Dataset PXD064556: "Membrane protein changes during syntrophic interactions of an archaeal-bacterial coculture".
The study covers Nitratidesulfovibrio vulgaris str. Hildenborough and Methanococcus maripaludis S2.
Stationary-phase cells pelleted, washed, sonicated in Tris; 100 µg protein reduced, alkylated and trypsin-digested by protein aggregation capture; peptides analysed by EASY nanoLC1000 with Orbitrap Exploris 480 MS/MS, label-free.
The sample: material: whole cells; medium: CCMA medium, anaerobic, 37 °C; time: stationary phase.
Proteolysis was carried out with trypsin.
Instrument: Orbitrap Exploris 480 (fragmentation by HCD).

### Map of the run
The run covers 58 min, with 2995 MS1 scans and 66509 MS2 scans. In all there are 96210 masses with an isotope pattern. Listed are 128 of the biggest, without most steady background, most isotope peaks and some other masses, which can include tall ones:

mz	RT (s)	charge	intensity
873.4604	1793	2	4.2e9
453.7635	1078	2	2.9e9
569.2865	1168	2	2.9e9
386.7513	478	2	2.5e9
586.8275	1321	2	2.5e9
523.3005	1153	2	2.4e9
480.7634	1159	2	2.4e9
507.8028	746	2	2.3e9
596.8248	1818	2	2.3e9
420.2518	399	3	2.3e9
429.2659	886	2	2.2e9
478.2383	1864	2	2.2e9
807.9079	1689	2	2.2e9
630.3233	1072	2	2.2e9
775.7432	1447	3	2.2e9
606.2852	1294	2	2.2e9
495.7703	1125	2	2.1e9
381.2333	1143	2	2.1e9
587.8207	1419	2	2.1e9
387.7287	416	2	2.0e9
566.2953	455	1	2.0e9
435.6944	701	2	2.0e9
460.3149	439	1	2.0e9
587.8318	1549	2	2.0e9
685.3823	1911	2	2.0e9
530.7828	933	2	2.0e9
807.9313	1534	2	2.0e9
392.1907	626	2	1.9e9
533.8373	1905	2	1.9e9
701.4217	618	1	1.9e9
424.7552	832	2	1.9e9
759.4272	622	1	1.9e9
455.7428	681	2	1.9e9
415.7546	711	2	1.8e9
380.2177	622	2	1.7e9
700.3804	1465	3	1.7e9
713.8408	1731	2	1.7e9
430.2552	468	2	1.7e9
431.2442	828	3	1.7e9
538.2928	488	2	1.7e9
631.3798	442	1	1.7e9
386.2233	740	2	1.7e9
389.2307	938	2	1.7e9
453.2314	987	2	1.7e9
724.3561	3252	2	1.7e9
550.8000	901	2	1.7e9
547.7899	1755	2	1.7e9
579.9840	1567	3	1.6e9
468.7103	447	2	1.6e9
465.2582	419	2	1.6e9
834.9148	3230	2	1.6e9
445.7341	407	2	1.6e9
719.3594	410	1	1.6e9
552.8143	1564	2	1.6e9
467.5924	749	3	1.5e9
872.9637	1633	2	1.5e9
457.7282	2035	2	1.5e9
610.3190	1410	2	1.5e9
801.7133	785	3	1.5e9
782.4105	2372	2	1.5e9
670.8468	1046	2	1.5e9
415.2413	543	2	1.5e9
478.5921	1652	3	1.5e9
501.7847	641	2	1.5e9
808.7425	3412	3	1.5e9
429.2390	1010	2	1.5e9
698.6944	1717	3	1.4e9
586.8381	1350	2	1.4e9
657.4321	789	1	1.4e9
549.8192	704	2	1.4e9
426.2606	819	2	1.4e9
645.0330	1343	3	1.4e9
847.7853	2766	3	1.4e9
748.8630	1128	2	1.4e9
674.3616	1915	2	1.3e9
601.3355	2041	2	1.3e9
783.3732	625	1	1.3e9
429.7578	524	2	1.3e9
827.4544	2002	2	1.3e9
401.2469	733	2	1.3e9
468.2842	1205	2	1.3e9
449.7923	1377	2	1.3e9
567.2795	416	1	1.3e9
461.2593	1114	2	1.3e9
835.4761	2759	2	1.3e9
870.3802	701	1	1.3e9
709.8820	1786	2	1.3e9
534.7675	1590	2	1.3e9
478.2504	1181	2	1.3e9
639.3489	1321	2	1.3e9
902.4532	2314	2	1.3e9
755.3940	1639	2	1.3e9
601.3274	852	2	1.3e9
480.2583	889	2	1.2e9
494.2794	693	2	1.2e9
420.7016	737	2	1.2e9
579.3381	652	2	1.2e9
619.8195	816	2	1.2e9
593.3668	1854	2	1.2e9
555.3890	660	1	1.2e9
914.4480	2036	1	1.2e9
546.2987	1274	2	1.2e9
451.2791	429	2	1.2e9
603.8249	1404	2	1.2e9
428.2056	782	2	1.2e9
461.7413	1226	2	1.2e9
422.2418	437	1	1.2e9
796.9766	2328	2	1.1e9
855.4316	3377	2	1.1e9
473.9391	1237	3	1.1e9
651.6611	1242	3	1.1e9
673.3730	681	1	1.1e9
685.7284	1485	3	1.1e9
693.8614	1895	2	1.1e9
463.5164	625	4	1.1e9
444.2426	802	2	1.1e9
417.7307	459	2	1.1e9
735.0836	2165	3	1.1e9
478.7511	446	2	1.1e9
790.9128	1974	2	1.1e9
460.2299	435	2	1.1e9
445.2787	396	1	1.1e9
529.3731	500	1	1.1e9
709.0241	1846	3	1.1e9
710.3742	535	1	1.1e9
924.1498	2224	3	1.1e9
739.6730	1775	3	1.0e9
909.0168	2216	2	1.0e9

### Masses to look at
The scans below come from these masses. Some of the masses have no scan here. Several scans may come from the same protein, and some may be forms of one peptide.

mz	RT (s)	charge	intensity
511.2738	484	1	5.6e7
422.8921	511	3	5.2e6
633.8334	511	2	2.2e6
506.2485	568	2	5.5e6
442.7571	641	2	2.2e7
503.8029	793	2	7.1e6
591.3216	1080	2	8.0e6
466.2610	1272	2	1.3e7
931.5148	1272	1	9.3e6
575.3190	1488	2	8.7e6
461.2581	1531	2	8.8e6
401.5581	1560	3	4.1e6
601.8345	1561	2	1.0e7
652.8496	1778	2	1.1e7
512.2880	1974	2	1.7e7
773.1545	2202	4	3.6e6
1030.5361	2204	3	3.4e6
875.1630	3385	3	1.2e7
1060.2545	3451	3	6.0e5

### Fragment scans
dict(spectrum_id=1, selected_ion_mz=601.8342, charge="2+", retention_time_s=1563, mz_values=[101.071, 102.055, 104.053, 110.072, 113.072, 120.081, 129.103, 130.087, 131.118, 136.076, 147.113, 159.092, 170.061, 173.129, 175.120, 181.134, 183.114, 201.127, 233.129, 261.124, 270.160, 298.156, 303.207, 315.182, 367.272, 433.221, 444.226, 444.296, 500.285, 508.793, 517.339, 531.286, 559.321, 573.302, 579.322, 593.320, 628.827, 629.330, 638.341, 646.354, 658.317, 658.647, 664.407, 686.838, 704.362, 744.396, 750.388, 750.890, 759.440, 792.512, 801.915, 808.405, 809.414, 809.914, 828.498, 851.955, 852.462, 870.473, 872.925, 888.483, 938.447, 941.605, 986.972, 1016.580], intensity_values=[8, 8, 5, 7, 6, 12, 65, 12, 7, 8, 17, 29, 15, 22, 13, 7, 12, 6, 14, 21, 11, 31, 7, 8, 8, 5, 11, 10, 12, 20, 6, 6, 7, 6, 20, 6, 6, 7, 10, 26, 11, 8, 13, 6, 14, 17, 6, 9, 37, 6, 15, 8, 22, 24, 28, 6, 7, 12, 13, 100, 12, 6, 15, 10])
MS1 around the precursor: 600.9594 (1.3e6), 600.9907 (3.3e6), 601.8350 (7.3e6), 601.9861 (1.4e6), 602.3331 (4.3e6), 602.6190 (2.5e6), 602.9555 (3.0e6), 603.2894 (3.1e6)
Call: WKELSDIVGR (0.99)
Protein: Bifunctional ligase/repressor BirA (birA, Q728P6, Nitratidesulfovibrio vulgaris)
Matched peaks: {"y(1)": 175.120, "y(4)": 444.296, "y(5)": 559.321, "y(6)": 646.354, "y(7)": 759.440, "y(8)": 888.483, "y(9)": 1016.580, "y(9)++": 508.793, "b(2)": 315.182, "b(3)": 444.226, "y(6)-NH3": 629.330, "y(8)-H2O": 870.473, "y(9)-NH3++": 500.285, "b(2)-NH3": 298.156, "precursor-NH3++": 593.320, "imm. E": 102.055, "imm. W": 159.092}

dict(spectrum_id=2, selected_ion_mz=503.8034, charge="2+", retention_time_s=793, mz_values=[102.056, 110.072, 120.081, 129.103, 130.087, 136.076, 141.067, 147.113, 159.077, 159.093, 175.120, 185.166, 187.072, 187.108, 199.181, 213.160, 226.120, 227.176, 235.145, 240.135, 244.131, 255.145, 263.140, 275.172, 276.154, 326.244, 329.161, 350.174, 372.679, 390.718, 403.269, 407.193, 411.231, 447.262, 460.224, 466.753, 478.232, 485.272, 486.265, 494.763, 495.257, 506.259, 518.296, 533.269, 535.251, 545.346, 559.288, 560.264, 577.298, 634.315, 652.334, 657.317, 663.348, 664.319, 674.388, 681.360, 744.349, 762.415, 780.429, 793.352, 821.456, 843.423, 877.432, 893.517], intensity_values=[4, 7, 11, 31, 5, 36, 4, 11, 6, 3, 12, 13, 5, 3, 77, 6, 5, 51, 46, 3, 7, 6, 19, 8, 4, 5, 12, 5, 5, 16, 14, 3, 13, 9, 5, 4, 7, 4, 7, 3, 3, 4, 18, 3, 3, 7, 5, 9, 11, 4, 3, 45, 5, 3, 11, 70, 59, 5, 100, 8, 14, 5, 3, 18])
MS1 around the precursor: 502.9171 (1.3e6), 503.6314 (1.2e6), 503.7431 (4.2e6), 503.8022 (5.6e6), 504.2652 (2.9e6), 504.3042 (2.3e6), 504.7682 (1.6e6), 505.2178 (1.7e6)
Call: LLVYDKAGK (0.99)
Protein: Thioredoxin family protein (DVU_1586, Q72BP8, Nitratidesulfovibrio vulgaris)
Matched peaks: {"y(1)": 147.113, "y(3)": 275.172, "y(4)": 403.269, "y(5)": 518.296, "y(6)": 681.360, "y(7)": 780.429, "y(7)++": 390.718, "y(8)": 893.517, "y(8)++": 447.262, "b(2)": 227.176, "b(3)": 326.244, "y(1)-H2O": 129.103, "y(1)-NH3": 130.087, "y(2)-NH3": 187.108, "y(6)-H2O": 663.348, "y(7)-H2O": 762.415, "a(2)": 199.181, "LV-CO internal": 185.166, "LV internal": 213.160, "VY-CO internal": 235.145, "DK internal": 244.131, "VY internal": 263.140, "YDK internal": 407.193, "YDKA internal": 478.232, "VYDK internal": 506.259, "imm. Y": 136.076}

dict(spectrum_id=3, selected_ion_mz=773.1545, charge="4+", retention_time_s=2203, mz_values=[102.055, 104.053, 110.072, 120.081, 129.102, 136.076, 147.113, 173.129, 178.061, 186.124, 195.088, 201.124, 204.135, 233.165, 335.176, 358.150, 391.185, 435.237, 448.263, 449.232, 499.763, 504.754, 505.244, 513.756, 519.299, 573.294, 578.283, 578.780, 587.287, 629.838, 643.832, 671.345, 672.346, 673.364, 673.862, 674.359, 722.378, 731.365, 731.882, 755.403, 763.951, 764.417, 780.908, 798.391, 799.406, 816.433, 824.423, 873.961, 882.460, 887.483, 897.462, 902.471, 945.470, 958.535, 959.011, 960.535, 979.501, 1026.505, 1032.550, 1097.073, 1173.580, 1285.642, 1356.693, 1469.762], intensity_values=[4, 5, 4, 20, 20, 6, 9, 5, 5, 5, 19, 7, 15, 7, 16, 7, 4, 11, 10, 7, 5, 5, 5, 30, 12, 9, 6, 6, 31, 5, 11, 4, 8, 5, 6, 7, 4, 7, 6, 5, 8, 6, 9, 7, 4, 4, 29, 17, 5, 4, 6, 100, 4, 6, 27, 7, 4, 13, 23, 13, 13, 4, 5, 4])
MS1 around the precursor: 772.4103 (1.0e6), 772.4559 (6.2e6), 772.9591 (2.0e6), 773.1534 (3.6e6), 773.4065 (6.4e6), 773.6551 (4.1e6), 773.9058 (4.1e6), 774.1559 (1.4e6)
Call: GHYKPSQVEFIGVSVDESRDQLVALMGK (0.99)
Protein: Thioredoxin family protein (DVU_1586, Q72BP8, Nitratidesulfovibrio vulgaris)
Matched peaks: {"y(1)": 147.113, "y(2)": 204.135, "y(3)": 335.176, "y(4)": 448.263, "y(5)": 519.299, "y(12)++": 673.862, "y(14)++": 780.908, "y(15)++": 824.423, "y(16)++": 873.961, "y(17)++": 902.471, "y(18)++": 959.011, "y(19)++": 1032.550, "y(20)++": 1097.073, "b(2)": 195.088, "b(3)": 358.150, "b(7)": 798.391, "b(8)": 897.462, "b(8)++": 449.232, "b(9)": 1026.505, "b(9)++": 513.756, "b(10)": 1173.580, "b(10)++": 587.287, "b(11)++": 643.832, "b(12)++": 672.346, "y(1)-H2O": 129.102, "y(2)-H2O": 186.124, "b(7)-NH3++": 391.185, "b(9)-H2O++": 504.754, "b(9)-NH3++": 505.244, "b(10)-H2O++": 578.283, "b(10)-NH3++": 578.780, "imm. E": 102.055, "imm. M": 104.053, "imm. H": 110.072, "imm. F": 120.081, "imm. Y": 136.076, "y(12)++ 13C": 674.359}

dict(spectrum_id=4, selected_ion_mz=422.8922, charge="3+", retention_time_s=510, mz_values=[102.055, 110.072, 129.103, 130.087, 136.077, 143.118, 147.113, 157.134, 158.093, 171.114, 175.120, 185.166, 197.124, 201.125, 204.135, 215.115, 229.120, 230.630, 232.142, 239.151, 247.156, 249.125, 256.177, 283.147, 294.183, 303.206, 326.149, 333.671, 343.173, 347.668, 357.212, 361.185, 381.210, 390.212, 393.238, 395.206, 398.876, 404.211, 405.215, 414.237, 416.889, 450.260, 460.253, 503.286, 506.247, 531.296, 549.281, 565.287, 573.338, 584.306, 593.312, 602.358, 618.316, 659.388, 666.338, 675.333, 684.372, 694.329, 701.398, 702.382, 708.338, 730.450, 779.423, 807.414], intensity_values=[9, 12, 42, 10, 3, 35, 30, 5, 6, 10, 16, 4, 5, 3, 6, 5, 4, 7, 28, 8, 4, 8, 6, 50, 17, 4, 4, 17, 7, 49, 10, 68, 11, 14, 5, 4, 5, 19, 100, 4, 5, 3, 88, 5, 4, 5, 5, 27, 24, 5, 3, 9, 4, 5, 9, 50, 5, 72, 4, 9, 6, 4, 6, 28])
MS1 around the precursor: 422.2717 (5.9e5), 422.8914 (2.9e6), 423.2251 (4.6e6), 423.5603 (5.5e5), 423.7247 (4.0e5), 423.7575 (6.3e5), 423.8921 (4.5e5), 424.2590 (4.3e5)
Call: VRHGDELVEGR (0.99)
Protein: Bifunctional ligase/repressor BirA (birA, Q728P6, Nitratidesulfovibrio vulgaris)
Matched peaks: {"y(1)": 175.120, "y(2)": 232.142, "y(3)": 361.185, "y(4)": 460.253, "y(4)++": 230.630, "y(5)": 573.338, "y(6)": 702.382, "y(9)++": 506.247, "b(2)": 256.177, "b(3)": 393.238, "b(3)++": 197.124, "b(4)": 450.260, "b(5)": 565.287, "b(5)++": 283.147, "b(6)": 694.329, "b(6)++": 347.668, "b(7)": 807.414, "b(7)++": 404.211, "y(1)-NH3": 158.093, "y(2)-NH3": 215.115, "y(3)-H2O": 343.173, "y(6)-H2O": 684.372, "b(2)-NH3": 239.151, "b(7)-H2O++": 395.206, "a(6)": 666.338, "a(7)": 779.423, "precursor-H2O+++": 416.889, "VE-CO internal": 201.125, "VE internal": 229.120, "imm. E": 102.055, "imm. H": 110.072}

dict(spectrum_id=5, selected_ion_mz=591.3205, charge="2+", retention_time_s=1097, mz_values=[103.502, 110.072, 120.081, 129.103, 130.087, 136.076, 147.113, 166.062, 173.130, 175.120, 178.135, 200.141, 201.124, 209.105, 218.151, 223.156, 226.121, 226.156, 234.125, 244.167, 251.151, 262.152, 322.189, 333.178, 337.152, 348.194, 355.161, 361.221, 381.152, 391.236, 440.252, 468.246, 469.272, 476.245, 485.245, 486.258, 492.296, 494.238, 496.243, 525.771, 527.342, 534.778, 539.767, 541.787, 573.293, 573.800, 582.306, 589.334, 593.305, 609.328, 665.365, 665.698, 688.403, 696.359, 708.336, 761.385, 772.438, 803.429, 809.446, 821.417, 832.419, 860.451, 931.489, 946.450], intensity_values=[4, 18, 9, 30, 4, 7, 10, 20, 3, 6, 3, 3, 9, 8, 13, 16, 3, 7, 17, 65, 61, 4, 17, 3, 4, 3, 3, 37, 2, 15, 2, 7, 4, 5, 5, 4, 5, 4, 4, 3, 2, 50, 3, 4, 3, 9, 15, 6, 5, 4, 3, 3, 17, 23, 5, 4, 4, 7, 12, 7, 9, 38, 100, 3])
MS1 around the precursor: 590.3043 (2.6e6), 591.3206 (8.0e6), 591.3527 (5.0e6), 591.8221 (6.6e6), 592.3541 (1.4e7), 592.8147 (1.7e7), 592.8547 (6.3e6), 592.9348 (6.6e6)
Call: LHAGDVIDSRV (0.99)
Protein: Bifunctional ligase/repressor BirA (birA, Q728P6, Nitratidesulfovibrio vulgaris)
Matched peaks: {"y(3)": 361.221, "y(4)": 476.245, "y(5)": 589.334, "y(6)": 688.403, "y(7)": 803.429, "y(8)": 860.451, "y(9)": 931.489, "y(10)++": 534.778, "b(2)": 251.151, "b(3)": 322.189, "b(5)": 494.238, "b(6)": 593.305, "b(8)": 821.417, "y(10)-H2O++": 525.771, "a(2)": 223.156, "HA internal": 209.105, "HAGD internal": 381.152, "imm. H": 110.072}

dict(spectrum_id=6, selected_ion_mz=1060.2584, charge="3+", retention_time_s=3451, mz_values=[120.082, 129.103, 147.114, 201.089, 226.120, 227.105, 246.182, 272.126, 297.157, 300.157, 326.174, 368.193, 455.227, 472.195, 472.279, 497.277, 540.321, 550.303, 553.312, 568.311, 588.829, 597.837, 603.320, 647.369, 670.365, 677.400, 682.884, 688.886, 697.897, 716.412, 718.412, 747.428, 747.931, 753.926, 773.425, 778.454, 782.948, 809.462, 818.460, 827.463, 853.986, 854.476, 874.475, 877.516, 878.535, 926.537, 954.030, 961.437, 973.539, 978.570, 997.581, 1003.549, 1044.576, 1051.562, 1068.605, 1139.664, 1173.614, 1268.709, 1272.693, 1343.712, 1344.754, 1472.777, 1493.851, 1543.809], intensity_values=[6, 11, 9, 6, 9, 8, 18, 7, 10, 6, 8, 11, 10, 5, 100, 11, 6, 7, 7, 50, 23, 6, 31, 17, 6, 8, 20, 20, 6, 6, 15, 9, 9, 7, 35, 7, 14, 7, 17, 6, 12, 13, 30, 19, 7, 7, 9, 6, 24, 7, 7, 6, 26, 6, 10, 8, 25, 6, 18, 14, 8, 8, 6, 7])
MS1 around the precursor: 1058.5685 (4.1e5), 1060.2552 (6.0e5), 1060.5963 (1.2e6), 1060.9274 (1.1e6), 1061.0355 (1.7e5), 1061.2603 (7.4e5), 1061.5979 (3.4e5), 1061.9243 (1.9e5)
Call: LSPQAAPLVTLMTAVAAAEAVEAVTGLMPEVK (0.90)
Protein: Bifunctional ligase/repressor BirA (birA, Q728P6, Nitratidesulfovibrio vulgaris)
Matched peaks: {"y(1)": 147.114, "y(2)": 246.182, "y(4)": 472.279, "y(5)": 603.320, "y(6)": 716.412, "y(7)": 773.425, "y(8)": 874.475, "y(9)": 973.539, "y(10)": 1044.576, "y(11)": 1173.614, "y(12)": 1272.693, "y(13)": 1343.712, "y(14)": 1472.777, "y(15)": 1543.809, "b(5)": 497.277, "b(6)": 568.311, "b(8)": 778.454, "b(9)": 877.516, "b(10)": 978.570, "b(15)": 1493.851, "y(1)-H2O": 129.103, "b(6)-H2O": 550.303, "AE internal": 201.089, "PQ internal": 226.120, "PE internal": 227.105, "AAE internal": 272.126, "PQA internal": 297.157, "EAV internal": 300.157, "PEV internal": 326.174, "PQAA internal": 368.193}

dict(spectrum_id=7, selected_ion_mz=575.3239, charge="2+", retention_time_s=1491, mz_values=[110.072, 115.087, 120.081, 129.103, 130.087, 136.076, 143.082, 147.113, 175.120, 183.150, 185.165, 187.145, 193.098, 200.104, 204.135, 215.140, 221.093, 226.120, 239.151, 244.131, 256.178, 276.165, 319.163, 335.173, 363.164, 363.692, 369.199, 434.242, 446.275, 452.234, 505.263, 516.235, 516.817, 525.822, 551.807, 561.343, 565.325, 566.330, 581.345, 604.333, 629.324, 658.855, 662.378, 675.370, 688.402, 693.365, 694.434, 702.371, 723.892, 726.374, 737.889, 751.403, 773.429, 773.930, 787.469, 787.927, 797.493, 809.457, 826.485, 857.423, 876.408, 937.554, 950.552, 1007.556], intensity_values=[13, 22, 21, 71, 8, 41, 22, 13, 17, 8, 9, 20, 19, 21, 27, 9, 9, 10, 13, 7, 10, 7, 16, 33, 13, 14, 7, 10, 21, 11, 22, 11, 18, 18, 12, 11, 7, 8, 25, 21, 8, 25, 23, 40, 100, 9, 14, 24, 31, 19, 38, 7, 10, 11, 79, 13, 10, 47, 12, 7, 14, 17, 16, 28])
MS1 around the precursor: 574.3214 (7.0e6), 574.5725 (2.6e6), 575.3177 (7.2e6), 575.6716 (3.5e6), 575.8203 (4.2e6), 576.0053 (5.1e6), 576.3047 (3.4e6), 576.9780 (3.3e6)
Call: AAGYVIEAVTR (0.99)
Protein: Bifunctional ligase/repressor BirA (birA, Q728P6, Nitratidesulfovibrio vulgaris)
Matched peaks: {"y(1)": 175.120, "y(2)": 276.165, "y(4)": 446.275, "y(6)": 688.402, "y(7)": 787.469, "y(9)": 1007.556, "b(2)": 143.082, "b(3)": 200.104, "b(4)": 363.164, "a(2)": 115.087, "a(4)": 335.173, "imm. Y": 136.076}

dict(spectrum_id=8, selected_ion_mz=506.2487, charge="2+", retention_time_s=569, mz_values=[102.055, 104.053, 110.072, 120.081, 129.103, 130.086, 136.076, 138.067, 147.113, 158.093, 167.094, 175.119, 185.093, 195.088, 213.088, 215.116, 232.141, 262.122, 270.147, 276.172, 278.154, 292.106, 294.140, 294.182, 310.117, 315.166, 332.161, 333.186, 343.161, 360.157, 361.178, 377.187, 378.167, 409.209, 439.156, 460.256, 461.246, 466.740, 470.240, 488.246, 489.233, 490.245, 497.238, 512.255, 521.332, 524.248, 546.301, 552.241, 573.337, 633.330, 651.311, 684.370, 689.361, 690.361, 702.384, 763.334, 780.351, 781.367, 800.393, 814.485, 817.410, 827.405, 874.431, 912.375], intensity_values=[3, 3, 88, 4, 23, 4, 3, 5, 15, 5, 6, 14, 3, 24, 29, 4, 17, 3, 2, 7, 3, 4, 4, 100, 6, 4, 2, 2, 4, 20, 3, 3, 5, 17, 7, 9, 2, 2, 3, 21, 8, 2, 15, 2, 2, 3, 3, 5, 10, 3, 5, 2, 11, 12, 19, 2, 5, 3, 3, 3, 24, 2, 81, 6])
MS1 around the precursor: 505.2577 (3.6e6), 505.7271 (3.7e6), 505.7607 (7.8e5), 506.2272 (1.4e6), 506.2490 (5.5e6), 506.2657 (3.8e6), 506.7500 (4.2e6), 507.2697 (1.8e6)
Compared with scan 4, the neutral mass is about 255.17 Da lighter. The peaks in common include scan 4's y(1), y(2), y(3), y(4), y(5) and y(6). Shifted by that mass: that scan's b(4) to 195.088 (b(2) here), b(5) to 310.117 (b(3) here), b(6) to 439.156 (b(4) here), b(7) to 552.241 (b(5) here).
Call: HGDELVEGR (0.99)
Protein: Bifunctional ligase/repressor BirA (birA, Q728P6, Nitratidesulfovibrio vulgaris)
Matched peaks: {"y(1)": 175.119, "y(2)": 232.141, "y(3)": 361.178, "y(4)": 460.256, "y(5)": 573.337, "y(6)": 702.384, "y(7)": 817.410, "y(7)++": 409.209, "y(8)": 874.431, "b(2)": 195.088, "b(3)": 310.117, "b(4)": 439.156, "b(5)": 552.241, "b(6)": 651.311, "b(7)": 780.351, "y(1)-NH3": 158.093, "y(2)-NH3": 215.116, "y(6)-H2O": 684.370, "y(7)-NH3": 800.393, "b(3)-H2O": 292.106, "a(2)": 167.094, "a(5)": 524.248, "precursor-H2O++": 497.238, "imm. E": 102.055, "imm. H": 110.072}

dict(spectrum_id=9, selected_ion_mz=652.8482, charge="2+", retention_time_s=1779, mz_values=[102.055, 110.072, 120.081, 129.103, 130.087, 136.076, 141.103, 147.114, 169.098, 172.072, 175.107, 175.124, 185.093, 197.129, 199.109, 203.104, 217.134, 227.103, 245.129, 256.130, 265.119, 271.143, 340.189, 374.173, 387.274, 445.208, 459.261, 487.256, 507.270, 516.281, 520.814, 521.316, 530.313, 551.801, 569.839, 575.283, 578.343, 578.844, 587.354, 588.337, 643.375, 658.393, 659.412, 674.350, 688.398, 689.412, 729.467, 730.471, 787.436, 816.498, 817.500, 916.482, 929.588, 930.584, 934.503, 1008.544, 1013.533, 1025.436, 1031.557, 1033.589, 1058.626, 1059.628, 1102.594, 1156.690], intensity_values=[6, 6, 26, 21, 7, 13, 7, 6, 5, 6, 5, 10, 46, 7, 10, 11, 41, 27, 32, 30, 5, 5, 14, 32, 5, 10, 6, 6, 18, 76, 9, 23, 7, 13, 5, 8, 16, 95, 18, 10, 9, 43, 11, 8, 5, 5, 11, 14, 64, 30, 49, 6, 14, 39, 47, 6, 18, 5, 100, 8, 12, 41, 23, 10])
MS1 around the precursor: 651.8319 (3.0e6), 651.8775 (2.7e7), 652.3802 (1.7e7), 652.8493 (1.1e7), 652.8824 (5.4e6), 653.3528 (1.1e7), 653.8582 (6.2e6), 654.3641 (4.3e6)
Call: TTAPFEAAEVLR (0.99)
Protein: Bifunctional ligase/repressor BirA (birA, Q728P6, Nitratidesulfovibrio vulgaris)
Matched peaks: {"y(3)": 387.274, "y(5)": 587.354, "y(6)": 658.393, "y(7)": 787.436, "y(8)": 934.503, "y(9)": 1031.557, "y(9)++": 516.281, "y(10)": 1102.594, "y(10)++": 551.801, "b(2)": 203.104, "b(2)-H2O": 185.093, "b(3)-H2O": 256.130, "a(2)": 175.107, "AP-CO internal": 141.103, "AP internal": 169.098, "APFE internal": 445.208, "imm. E": 102.055, "imm. F": 120.081}
Likely interfering peptide: FPELSAELLRK, 2+, precursor 651.88. Ions: y(1) 147.114, b(2) 245.129, b(3) 374.173, b(4) 487.256, y(6) 729.467, y(7) 816.498, y(8) 929.588, y(9) 1058.626

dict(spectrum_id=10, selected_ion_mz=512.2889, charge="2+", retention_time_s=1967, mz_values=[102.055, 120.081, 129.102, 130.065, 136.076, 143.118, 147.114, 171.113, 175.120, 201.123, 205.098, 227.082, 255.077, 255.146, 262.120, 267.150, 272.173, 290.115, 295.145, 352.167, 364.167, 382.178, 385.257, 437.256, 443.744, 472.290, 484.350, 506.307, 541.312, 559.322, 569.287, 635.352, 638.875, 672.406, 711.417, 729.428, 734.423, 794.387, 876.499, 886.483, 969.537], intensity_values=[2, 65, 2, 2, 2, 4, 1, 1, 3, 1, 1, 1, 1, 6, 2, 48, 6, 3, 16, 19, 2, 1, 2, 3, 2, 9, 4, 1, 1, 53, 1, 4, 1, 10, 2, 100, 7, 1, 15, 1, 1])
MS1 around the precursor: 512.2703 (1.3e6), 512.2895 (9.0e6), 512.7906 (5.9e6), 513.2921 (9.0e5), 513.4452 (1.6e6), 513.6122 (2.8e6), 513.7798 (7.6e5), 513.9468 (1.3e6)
Call: FFGISSIPR (0.99)
Protein: Thioredoxin family protein (DVU_1586, Q72BP8, Nitratidesulfovibrio vulgaris)
Matched peaks: {"y(1)": 175.120, "y(2)": 272.173, "y(3)": 385.257, "y(4)": 472.290, "y(5)": 559.322, "y(6)": 672.406, "y(7)": 729.428, "y(8)": 876.499, "b(2)": 295.145, "b(3)": 352.167, "y(2)-NH3": 255.146, "y(5)-H2O": 541.312, "y(7)-H2O": 711.417, "a(2)": 267.150, "GI-CO internal": 143.118, "GI internal": 171.113, "IS internal": 201.123, "FG internal": 205.098, "imm. F": 120.081}

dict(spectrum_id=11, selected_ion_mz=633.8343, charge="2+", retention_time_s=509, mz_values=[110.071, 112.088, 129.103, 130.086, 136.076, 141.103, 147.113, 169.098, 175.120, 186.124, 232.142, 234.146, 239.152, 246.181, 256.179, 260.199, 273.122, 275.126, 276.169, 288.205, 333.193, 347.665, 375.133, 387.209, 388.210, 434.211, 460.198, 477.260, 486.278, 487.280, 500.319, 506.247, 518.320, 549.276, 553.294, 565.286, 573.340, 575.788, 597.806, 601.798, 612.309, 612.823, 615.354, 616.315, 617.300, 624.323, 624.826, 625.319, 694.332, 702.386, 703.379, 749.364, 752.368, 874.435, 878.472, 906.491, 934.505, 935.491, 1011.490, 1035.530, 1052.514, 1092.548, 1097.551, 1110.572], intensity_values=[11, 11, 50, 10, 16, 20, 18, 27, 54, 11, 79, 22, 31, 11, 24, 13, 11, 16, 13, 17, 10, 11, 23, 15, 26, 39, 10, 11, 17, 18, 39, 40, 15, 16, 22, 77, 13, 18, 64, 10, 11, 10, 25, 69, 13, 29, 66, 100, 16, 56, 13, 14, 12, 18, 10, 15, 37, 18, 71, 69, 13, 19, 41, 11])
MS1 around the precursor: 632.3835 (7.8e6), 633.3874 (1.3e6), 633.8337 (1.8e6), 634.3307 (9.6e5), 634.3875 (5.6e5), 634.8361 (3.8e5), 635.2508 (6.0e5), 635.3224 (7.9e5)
The same neutral mass as scan 4, in a different charge state and at about the same time. Shared peaks include that scan's b(5), b(6), b(6)++, y(1), y(2), y(5), y(6) and y(9)++.
Call: VRHGDELVEGR (0.99)
Protein: Bifunctional ligase/repressor BirA (birA, Q728P6, Nitratidesulfovibrio vulgaris)
Matched peaks: {"y(1)": 175.120, "y(2)": 232.142, "y(5)": 573.340, "y(6)": 702.386, "y(8)": 874.435, "y(9)": 1011.490, "y(9)++": 506.247, "b(2)": 256.179, "b(5)": 565.286, "b(6)": 694.332, "b(6)++": 347.665, "b(8)": 906.491, "b(9)": 1035.530, "b(10)": 1092.548, "y(10)-NH3++": 575.788, "b(2)-NH3": 239.152, "precursor-H2O++": 624.826, "precursor-NH3++": 625.319, "imm. H": 110.071, "imm. R-NH3": 112.088}

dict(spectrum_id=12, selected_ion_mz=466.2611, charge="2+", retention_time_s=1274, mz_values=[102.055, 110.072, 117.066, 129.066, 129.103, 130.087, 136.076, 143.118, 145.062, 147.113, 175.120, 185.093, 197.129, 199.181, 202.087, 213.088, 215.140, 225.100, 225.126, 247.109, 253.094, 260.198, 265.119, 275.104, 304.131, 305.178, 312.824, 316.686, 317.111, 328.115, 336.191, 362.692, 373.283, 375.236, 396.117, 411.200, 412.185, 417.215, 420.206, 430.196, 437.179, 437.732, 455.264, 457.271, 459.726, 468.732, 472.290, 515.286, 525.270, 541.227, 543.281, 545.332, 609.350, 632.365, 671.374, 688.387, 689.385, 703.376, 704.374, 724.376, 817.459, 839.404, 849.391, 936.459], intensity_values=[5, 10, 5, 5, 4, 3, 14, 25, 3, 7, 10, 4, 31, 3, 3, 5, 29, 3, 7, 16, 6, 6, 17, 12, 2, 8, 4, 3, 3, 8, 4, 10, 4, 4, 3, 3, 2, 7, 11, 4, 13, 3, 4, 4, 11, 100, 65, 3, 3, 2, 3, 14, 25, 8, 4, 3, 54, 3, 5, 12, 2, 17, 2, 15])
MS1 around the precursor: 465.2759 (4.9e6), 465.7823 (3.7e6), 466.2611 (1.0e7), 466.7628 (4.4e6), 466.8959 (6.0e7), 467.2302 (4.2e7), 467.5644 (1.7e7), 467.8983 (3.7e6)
Call: EIGSGDLLK (0.99)
Protein: Thioredoxin family protein (DVU_1586, Q72BP8, Nitratidesulfovibrio vulgaris)
Matched peaks: {"y(1)": 147.113, "y(2)": 260.198, "y(3)": 373.283, "y(5)": 545.332, "y(6)": 632.365, "y(6)++": 316.686, "y(7)": 689.385, "y(1)-H2O": 129.103, "y(1)-NH3": 130.087, "y(7)-H2O": 671.374, "y(7)-H2O++": 336.191, "b(2)-H2O": 225.126, "b(6)-H2O": 541.227, "a(1)": 102.055, "a(2)": 215.140, "GSGD internal": 317.111}
Likely interfering peptide: EYGIPDDHPSLR, 3+, precursor 466.90. Ions: y(1) 175.120, y(3) 375.236, y(4) 472.290, y(5) 609.350, y(6) 724.376, y(7) 839.404, y(8) 936.459

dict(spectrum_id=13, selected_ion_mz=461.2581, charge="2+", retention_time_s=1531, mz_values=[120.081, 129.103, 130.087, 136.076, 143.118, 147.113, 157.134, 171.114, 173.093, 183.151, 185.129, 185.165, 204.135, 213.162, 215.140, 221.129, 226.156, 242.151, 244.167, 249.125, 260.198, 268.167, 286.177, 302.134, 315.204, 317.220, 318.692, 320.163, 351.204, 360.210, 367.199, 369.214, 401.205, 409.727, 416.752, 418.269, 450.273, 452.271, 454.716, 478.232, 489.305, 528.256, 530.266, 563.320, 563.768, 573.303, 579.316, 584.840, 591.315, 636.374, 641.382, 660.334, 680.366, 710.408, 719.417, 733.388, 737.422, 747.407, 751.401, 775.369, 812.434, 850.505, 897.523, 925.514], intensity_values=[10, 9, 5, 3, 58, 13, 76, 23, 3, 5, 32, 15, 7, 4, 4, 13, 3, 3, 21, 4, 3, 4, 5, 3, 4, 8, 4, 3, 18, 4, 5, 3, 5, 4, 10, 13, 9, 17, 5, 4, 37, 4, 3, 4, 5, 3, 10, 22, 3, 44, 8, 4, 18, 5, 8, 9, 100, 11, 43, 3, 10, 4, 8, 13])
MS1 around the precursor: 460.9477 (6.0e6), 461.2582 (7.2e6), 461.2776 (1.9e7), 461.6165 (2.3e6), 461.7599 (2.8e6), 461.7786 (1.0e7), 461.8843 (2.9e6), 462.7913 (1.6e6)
Call: GLATEVFGK (0.99)
Protein: Bifunctional ligase/repressor BirA (birA, Q728P6, Nitratidesulfovibrio vulgaris)
Matched peaks: {"y(1)": 147.113, "y(2)": 204.135, "y(3)": 351.204, "y(4)": 450.273, "y(5)": 579.316, "y(6)": 680.366, "y(7)": 751.401, "b(2)": 171.114, "b(3)": 242.151, "y(1)-H2O": 129.103, "y(1)-NH3": 130.087, "y(7)-H2O": 733.388, "y(7)-H2O++": 367.199, "a(2)": 143.118, "ATE internal": 302.134, "ATEV internal": 401.205, "imm. F": 120.081}
Likely interfering peptide: ALTFATGIK, 2+, precursor 461.28. Ions: b(2) 185.129, y(2) 260.198, b(3) 286.177, y(3) 317.220, y(4) 418.269, y(5) 489.305, y(6) 636.374, y(7) 737.422, y(8) 850.505

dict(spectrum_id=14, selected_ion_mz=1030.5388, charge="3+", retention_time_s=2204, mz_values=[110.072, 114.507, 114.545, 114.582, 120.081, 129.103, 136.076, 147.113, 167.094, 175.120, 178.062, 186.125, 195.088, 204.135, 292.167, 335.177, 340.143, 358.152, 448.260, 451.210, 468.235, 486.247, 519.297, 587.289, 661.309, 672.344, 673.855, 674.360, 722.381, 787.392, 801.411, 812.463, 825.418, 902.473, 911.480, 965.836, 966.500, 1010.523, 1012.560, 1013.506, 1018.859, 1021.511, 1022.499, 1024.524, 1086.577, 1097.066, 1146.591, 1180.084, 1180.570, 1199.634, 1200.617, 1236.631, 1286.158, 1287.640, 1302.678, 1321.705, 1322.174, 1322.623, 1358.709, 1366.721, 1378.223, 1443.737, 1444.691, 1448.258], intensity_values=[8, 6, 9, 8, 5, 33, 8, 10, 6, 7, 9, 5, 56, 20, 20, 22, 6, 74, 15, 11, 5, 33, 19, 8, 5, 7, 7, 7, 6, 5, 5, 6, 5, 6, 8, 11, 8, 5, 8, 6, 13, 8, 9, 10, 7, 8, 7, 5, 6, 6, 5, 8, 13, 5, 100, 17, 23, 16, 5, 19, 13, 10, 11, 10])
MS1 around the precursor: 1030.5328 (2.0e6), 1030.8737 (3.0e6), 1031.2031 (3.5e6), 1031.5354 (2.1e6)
Same neutral mass as scan 3, at another charge and at about the same time. Recurring here: that scan's y(1), y(2), y(3), y(4), y(5), y(12)++, y(17)++ and y(20)++.
Call: GHYKPSQVEFIGVSVDESRDQLVALMGK (0.99)
Protein: Thioredoxin family protein (DVU_1586, Q72BP8, Nitratidesulfovibrio vulgaris)
Matched peaks: {"y(1)": 147.113, "y(2)": 204.135, "y(3)": 335.177, "y(4)": 448.260, "y(5)": 519.297, "y(12)++": 673.855, "y(17)++": 902.473, "y(20)++": 1097.066, "y(21)++": 1146.591, "y(24)++": 1302.678, "y(25)++": 1366.721, "y(25)+++": 911.480, "y(26)++": 1448.258, "y(26)+++": 965.836, "b(2)": 195.088, "b(3)": 358.152, "b(4)": 486.247, "b(10)++": 587.289, "b(12)++": 672.344, "b(21)++": 1180.084, "b(22)++": 1236.631, "b(23)++": 1286.158, "b(25)++": 1378.223, "b(26)++": 1443.737, "y(1)-H2O": 129.103, "y(2)-H2O": 186.125, "b(3)-H2O": 340.143, "b(4)-H2O": 468.235, "a(2)": 167.094, "precursor-H2O+++": 1024.524, "YK internal": 292.167, "imm. H": 110.072, "imm. F": 120.081, "imm. Y": 136.076, "y(12)++ 13C": 674.360}

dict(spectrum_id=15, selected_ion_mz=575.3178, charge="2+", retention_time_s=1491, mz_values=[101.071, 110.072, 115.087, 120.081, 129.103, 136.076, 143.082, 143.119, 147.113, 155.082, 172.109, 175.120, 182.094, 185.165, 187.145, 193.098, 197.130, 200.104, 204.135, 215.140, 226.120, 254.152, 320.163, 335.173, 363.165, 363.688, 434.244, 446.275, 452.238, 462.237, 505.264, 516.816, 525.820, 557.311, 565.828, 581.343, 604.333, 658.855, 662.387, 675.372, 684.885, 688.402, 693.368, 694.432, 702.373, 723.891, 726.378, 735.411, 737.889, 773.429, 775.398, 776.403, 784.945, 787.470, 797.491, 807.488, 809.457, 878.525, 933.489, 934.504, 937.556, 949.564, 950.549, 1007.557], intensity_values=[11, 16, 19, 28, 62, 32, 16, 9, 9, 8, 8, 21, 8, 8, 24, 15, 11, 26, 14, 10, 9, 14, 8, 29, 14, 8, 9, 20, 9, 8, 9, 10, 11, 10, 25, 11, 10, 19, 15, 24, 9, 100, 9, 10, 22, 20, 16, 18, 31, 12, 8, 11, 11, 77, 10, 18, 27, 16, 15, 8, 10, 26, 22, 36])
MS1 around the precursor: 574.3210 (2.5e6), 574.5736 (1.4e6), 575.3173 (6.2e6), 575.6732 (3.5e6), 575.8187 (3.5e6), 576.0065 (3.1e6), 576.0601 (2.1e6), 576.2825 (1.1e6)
Same precursor as scan 7 and at about the same time. The peaks in common include that scan's b(2), b(3), b(4), y(1), y(4), y(6), y(7) and y(9).
Call: AAGYVIEAVTR (0.99)
Protein: Bifunctional ligase/repressor BirA (birA, Q728P6, Nitratidesulfovibrio vulgaris)
Matched peaks: {"y(1)": 175.120, "y(4)": 446.275, "y(6)": 688.402, "y(7)": 787.470, "y(9)": 1007.557, "b(2)": 143.082, "b(3)": 200.104, "b(4)": 363.165, "b(5)": 462.237, "b(8)": 775.398, "b(3)-H2O": 182.094, "b(6)-H2O": 557.311, "a(2)": 115.087, "a(3)": 172.109, "a(4)": 335.173, "a(5)": 434.244, "GYV internal": 320.163, "imm. Y": 136.076}

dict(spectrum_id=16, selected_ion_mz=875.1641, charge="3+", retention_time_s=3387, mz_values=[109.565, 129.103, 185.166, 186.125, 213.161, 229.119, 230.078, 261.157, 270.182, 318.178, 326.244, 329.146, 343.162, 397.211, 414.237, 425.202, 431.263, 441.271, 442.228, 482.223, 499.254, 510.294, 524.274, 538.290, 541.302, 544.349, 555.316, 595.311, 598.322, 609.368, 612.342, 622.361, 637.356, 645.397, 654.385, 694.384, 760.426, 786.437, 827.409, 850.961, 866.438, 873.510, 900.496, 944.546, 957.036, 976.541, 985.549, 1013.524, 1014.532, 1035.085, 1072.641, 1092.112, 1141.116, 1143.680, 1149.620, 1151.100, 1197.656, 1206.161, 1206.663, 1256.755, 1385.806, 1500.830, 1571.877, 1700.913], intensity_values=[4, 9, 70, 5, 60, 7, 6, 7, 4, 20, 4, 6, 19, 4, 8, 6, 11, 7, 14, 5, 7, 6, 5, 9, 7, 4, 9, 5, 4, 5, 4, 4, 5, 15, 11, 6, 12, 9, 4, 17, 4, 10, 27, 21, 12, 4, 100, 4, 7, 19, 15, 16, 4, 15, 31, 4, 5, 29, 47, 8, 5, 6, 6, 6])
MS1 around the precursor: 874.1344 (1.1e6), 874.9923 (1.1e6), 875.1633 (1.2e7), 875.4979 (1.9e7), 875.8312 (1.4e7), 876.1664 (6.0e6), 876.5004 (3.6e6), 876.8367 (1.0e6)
Call: LVIDNVGLVEADELAKAIDTLLGGGK (0.99)
Protein: Thioredoxin family protein (DVU_1586, Q72BP8, Nitratidesulfovibrio vulgaris)
Matched peaks: {"y(3)": 261.157, "y(4)": 318.178, "y(5)": 431.263, "y(6)": 544.349, "y(7)": 645.397, "y(8)": 760.426, "y(9)": 873.510, "y(10)": 944.546, "y(11)": 1072.641, "y(12)": 1143.680, "y(13)": 1256.755, "y(14)": 1385.806, "y(15)": 1500.830, "y(16)": 1571.877, "y(16)++": 786.437, "y(17)": 1700.913, "y(17)++": 850.961, "y(18)++": 900.496, "y(19)++": 957.036, "y(20)++": 985.549, "y(21)++": 1035.085, "y(22)++": 1092.112, "y(23)++": 1149.620, "y(24)++": 1206.161, "b(2)": 213.161, "b(3)": 326.244, "b(4)": 441.271, "b(5)": 555.316, "b(6)": 654.385, "y(1)-H2O": 129.103, "y(2)-H2O": 186.125, "y(5)-NH3": 414.237, "y(20)-H2O++": 976.541, "y(24)-NH3++": 1197.656, "b(5)-NH3": 538.290, "b(6)-NH3": 637.356, "b(7)-NH3": 694.384, "a(2)": 185.166, "ID internal": 229.119, "DN internal": 230.078, "VGL internal": 270.182, "DNV internal": 329.146, "IDN internal": 343.162, "y(24)++ 13C": 1206.663}

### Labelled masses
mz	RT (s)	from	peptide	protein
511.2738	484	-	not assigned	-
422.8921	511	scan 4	VRHGDELVEGR	birA
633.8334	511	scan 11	VRHGDELVEGR	birA
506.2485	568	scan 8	HGDELVEGR	birA
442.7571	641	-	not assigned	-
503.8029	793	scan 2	LLVYDKAGK	Thioredoxin family protein (Q72BP8)
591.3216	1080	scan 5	LHAGDVIDSRV	birA
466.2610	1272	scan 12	EIGSGDLLK	Thioredoxin family protein (Q72BP8)
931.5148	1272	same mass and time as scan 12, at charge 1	EIGSGDLLK	Thioredoxin family protein (Q72BP8)
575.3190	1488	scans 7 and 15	AAGYVIEAVTR	birA
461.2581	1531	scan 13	GLATEVFGK	birA
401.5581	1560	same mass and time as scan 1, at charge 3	WKELSDIVGR	birA
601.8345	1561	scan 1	WKELSDIVGR	birA
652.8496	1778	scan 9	TTAPFEAAEVLR	birA
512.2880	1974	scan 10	FFGISSIPR	Thioredoxin family protein (Q72BP8)
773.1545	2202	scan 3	GHYKPSQVEFIGVSVDESRDQLVALMGK	Thioredoxin family protein (Q72BP8)
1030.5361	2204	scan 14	GHYKPSQVEFIGVSVDESRDQLVALMGK	Thioredoxin family protein (Q72BP8)
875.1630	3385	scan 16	LVIDNVGLVEADELAKAIDTLLGGGK	Thioredoxin family protein (Q72BP8)
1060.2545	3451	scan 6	LSPQAAPLVTLMTAVAAAEAVEAVTGLMPEVK	birA

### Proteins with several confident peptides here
- Scans 1, 4, 5, 6, 7, 8, 9, 11, 13 and 15: 8 peptides of Bifunctional ligase/repressor BirA (birA, Q728P6, Nitratidesulfovibrio vulgaris). These scans cover residues 49-59, 67-87, 150-181, 275-284, 288-298 and 320-330 of its 330 residues.
- Scans 2, 3, 10, 12, 14 and 16: 5 peptides of Thioredoxin family protein (DVU_1586, Q72BP8, Nitratidesulfovibrio vulgaris). These scans cover residues 26-34, 68-95 and 112-155 of its 155 residues.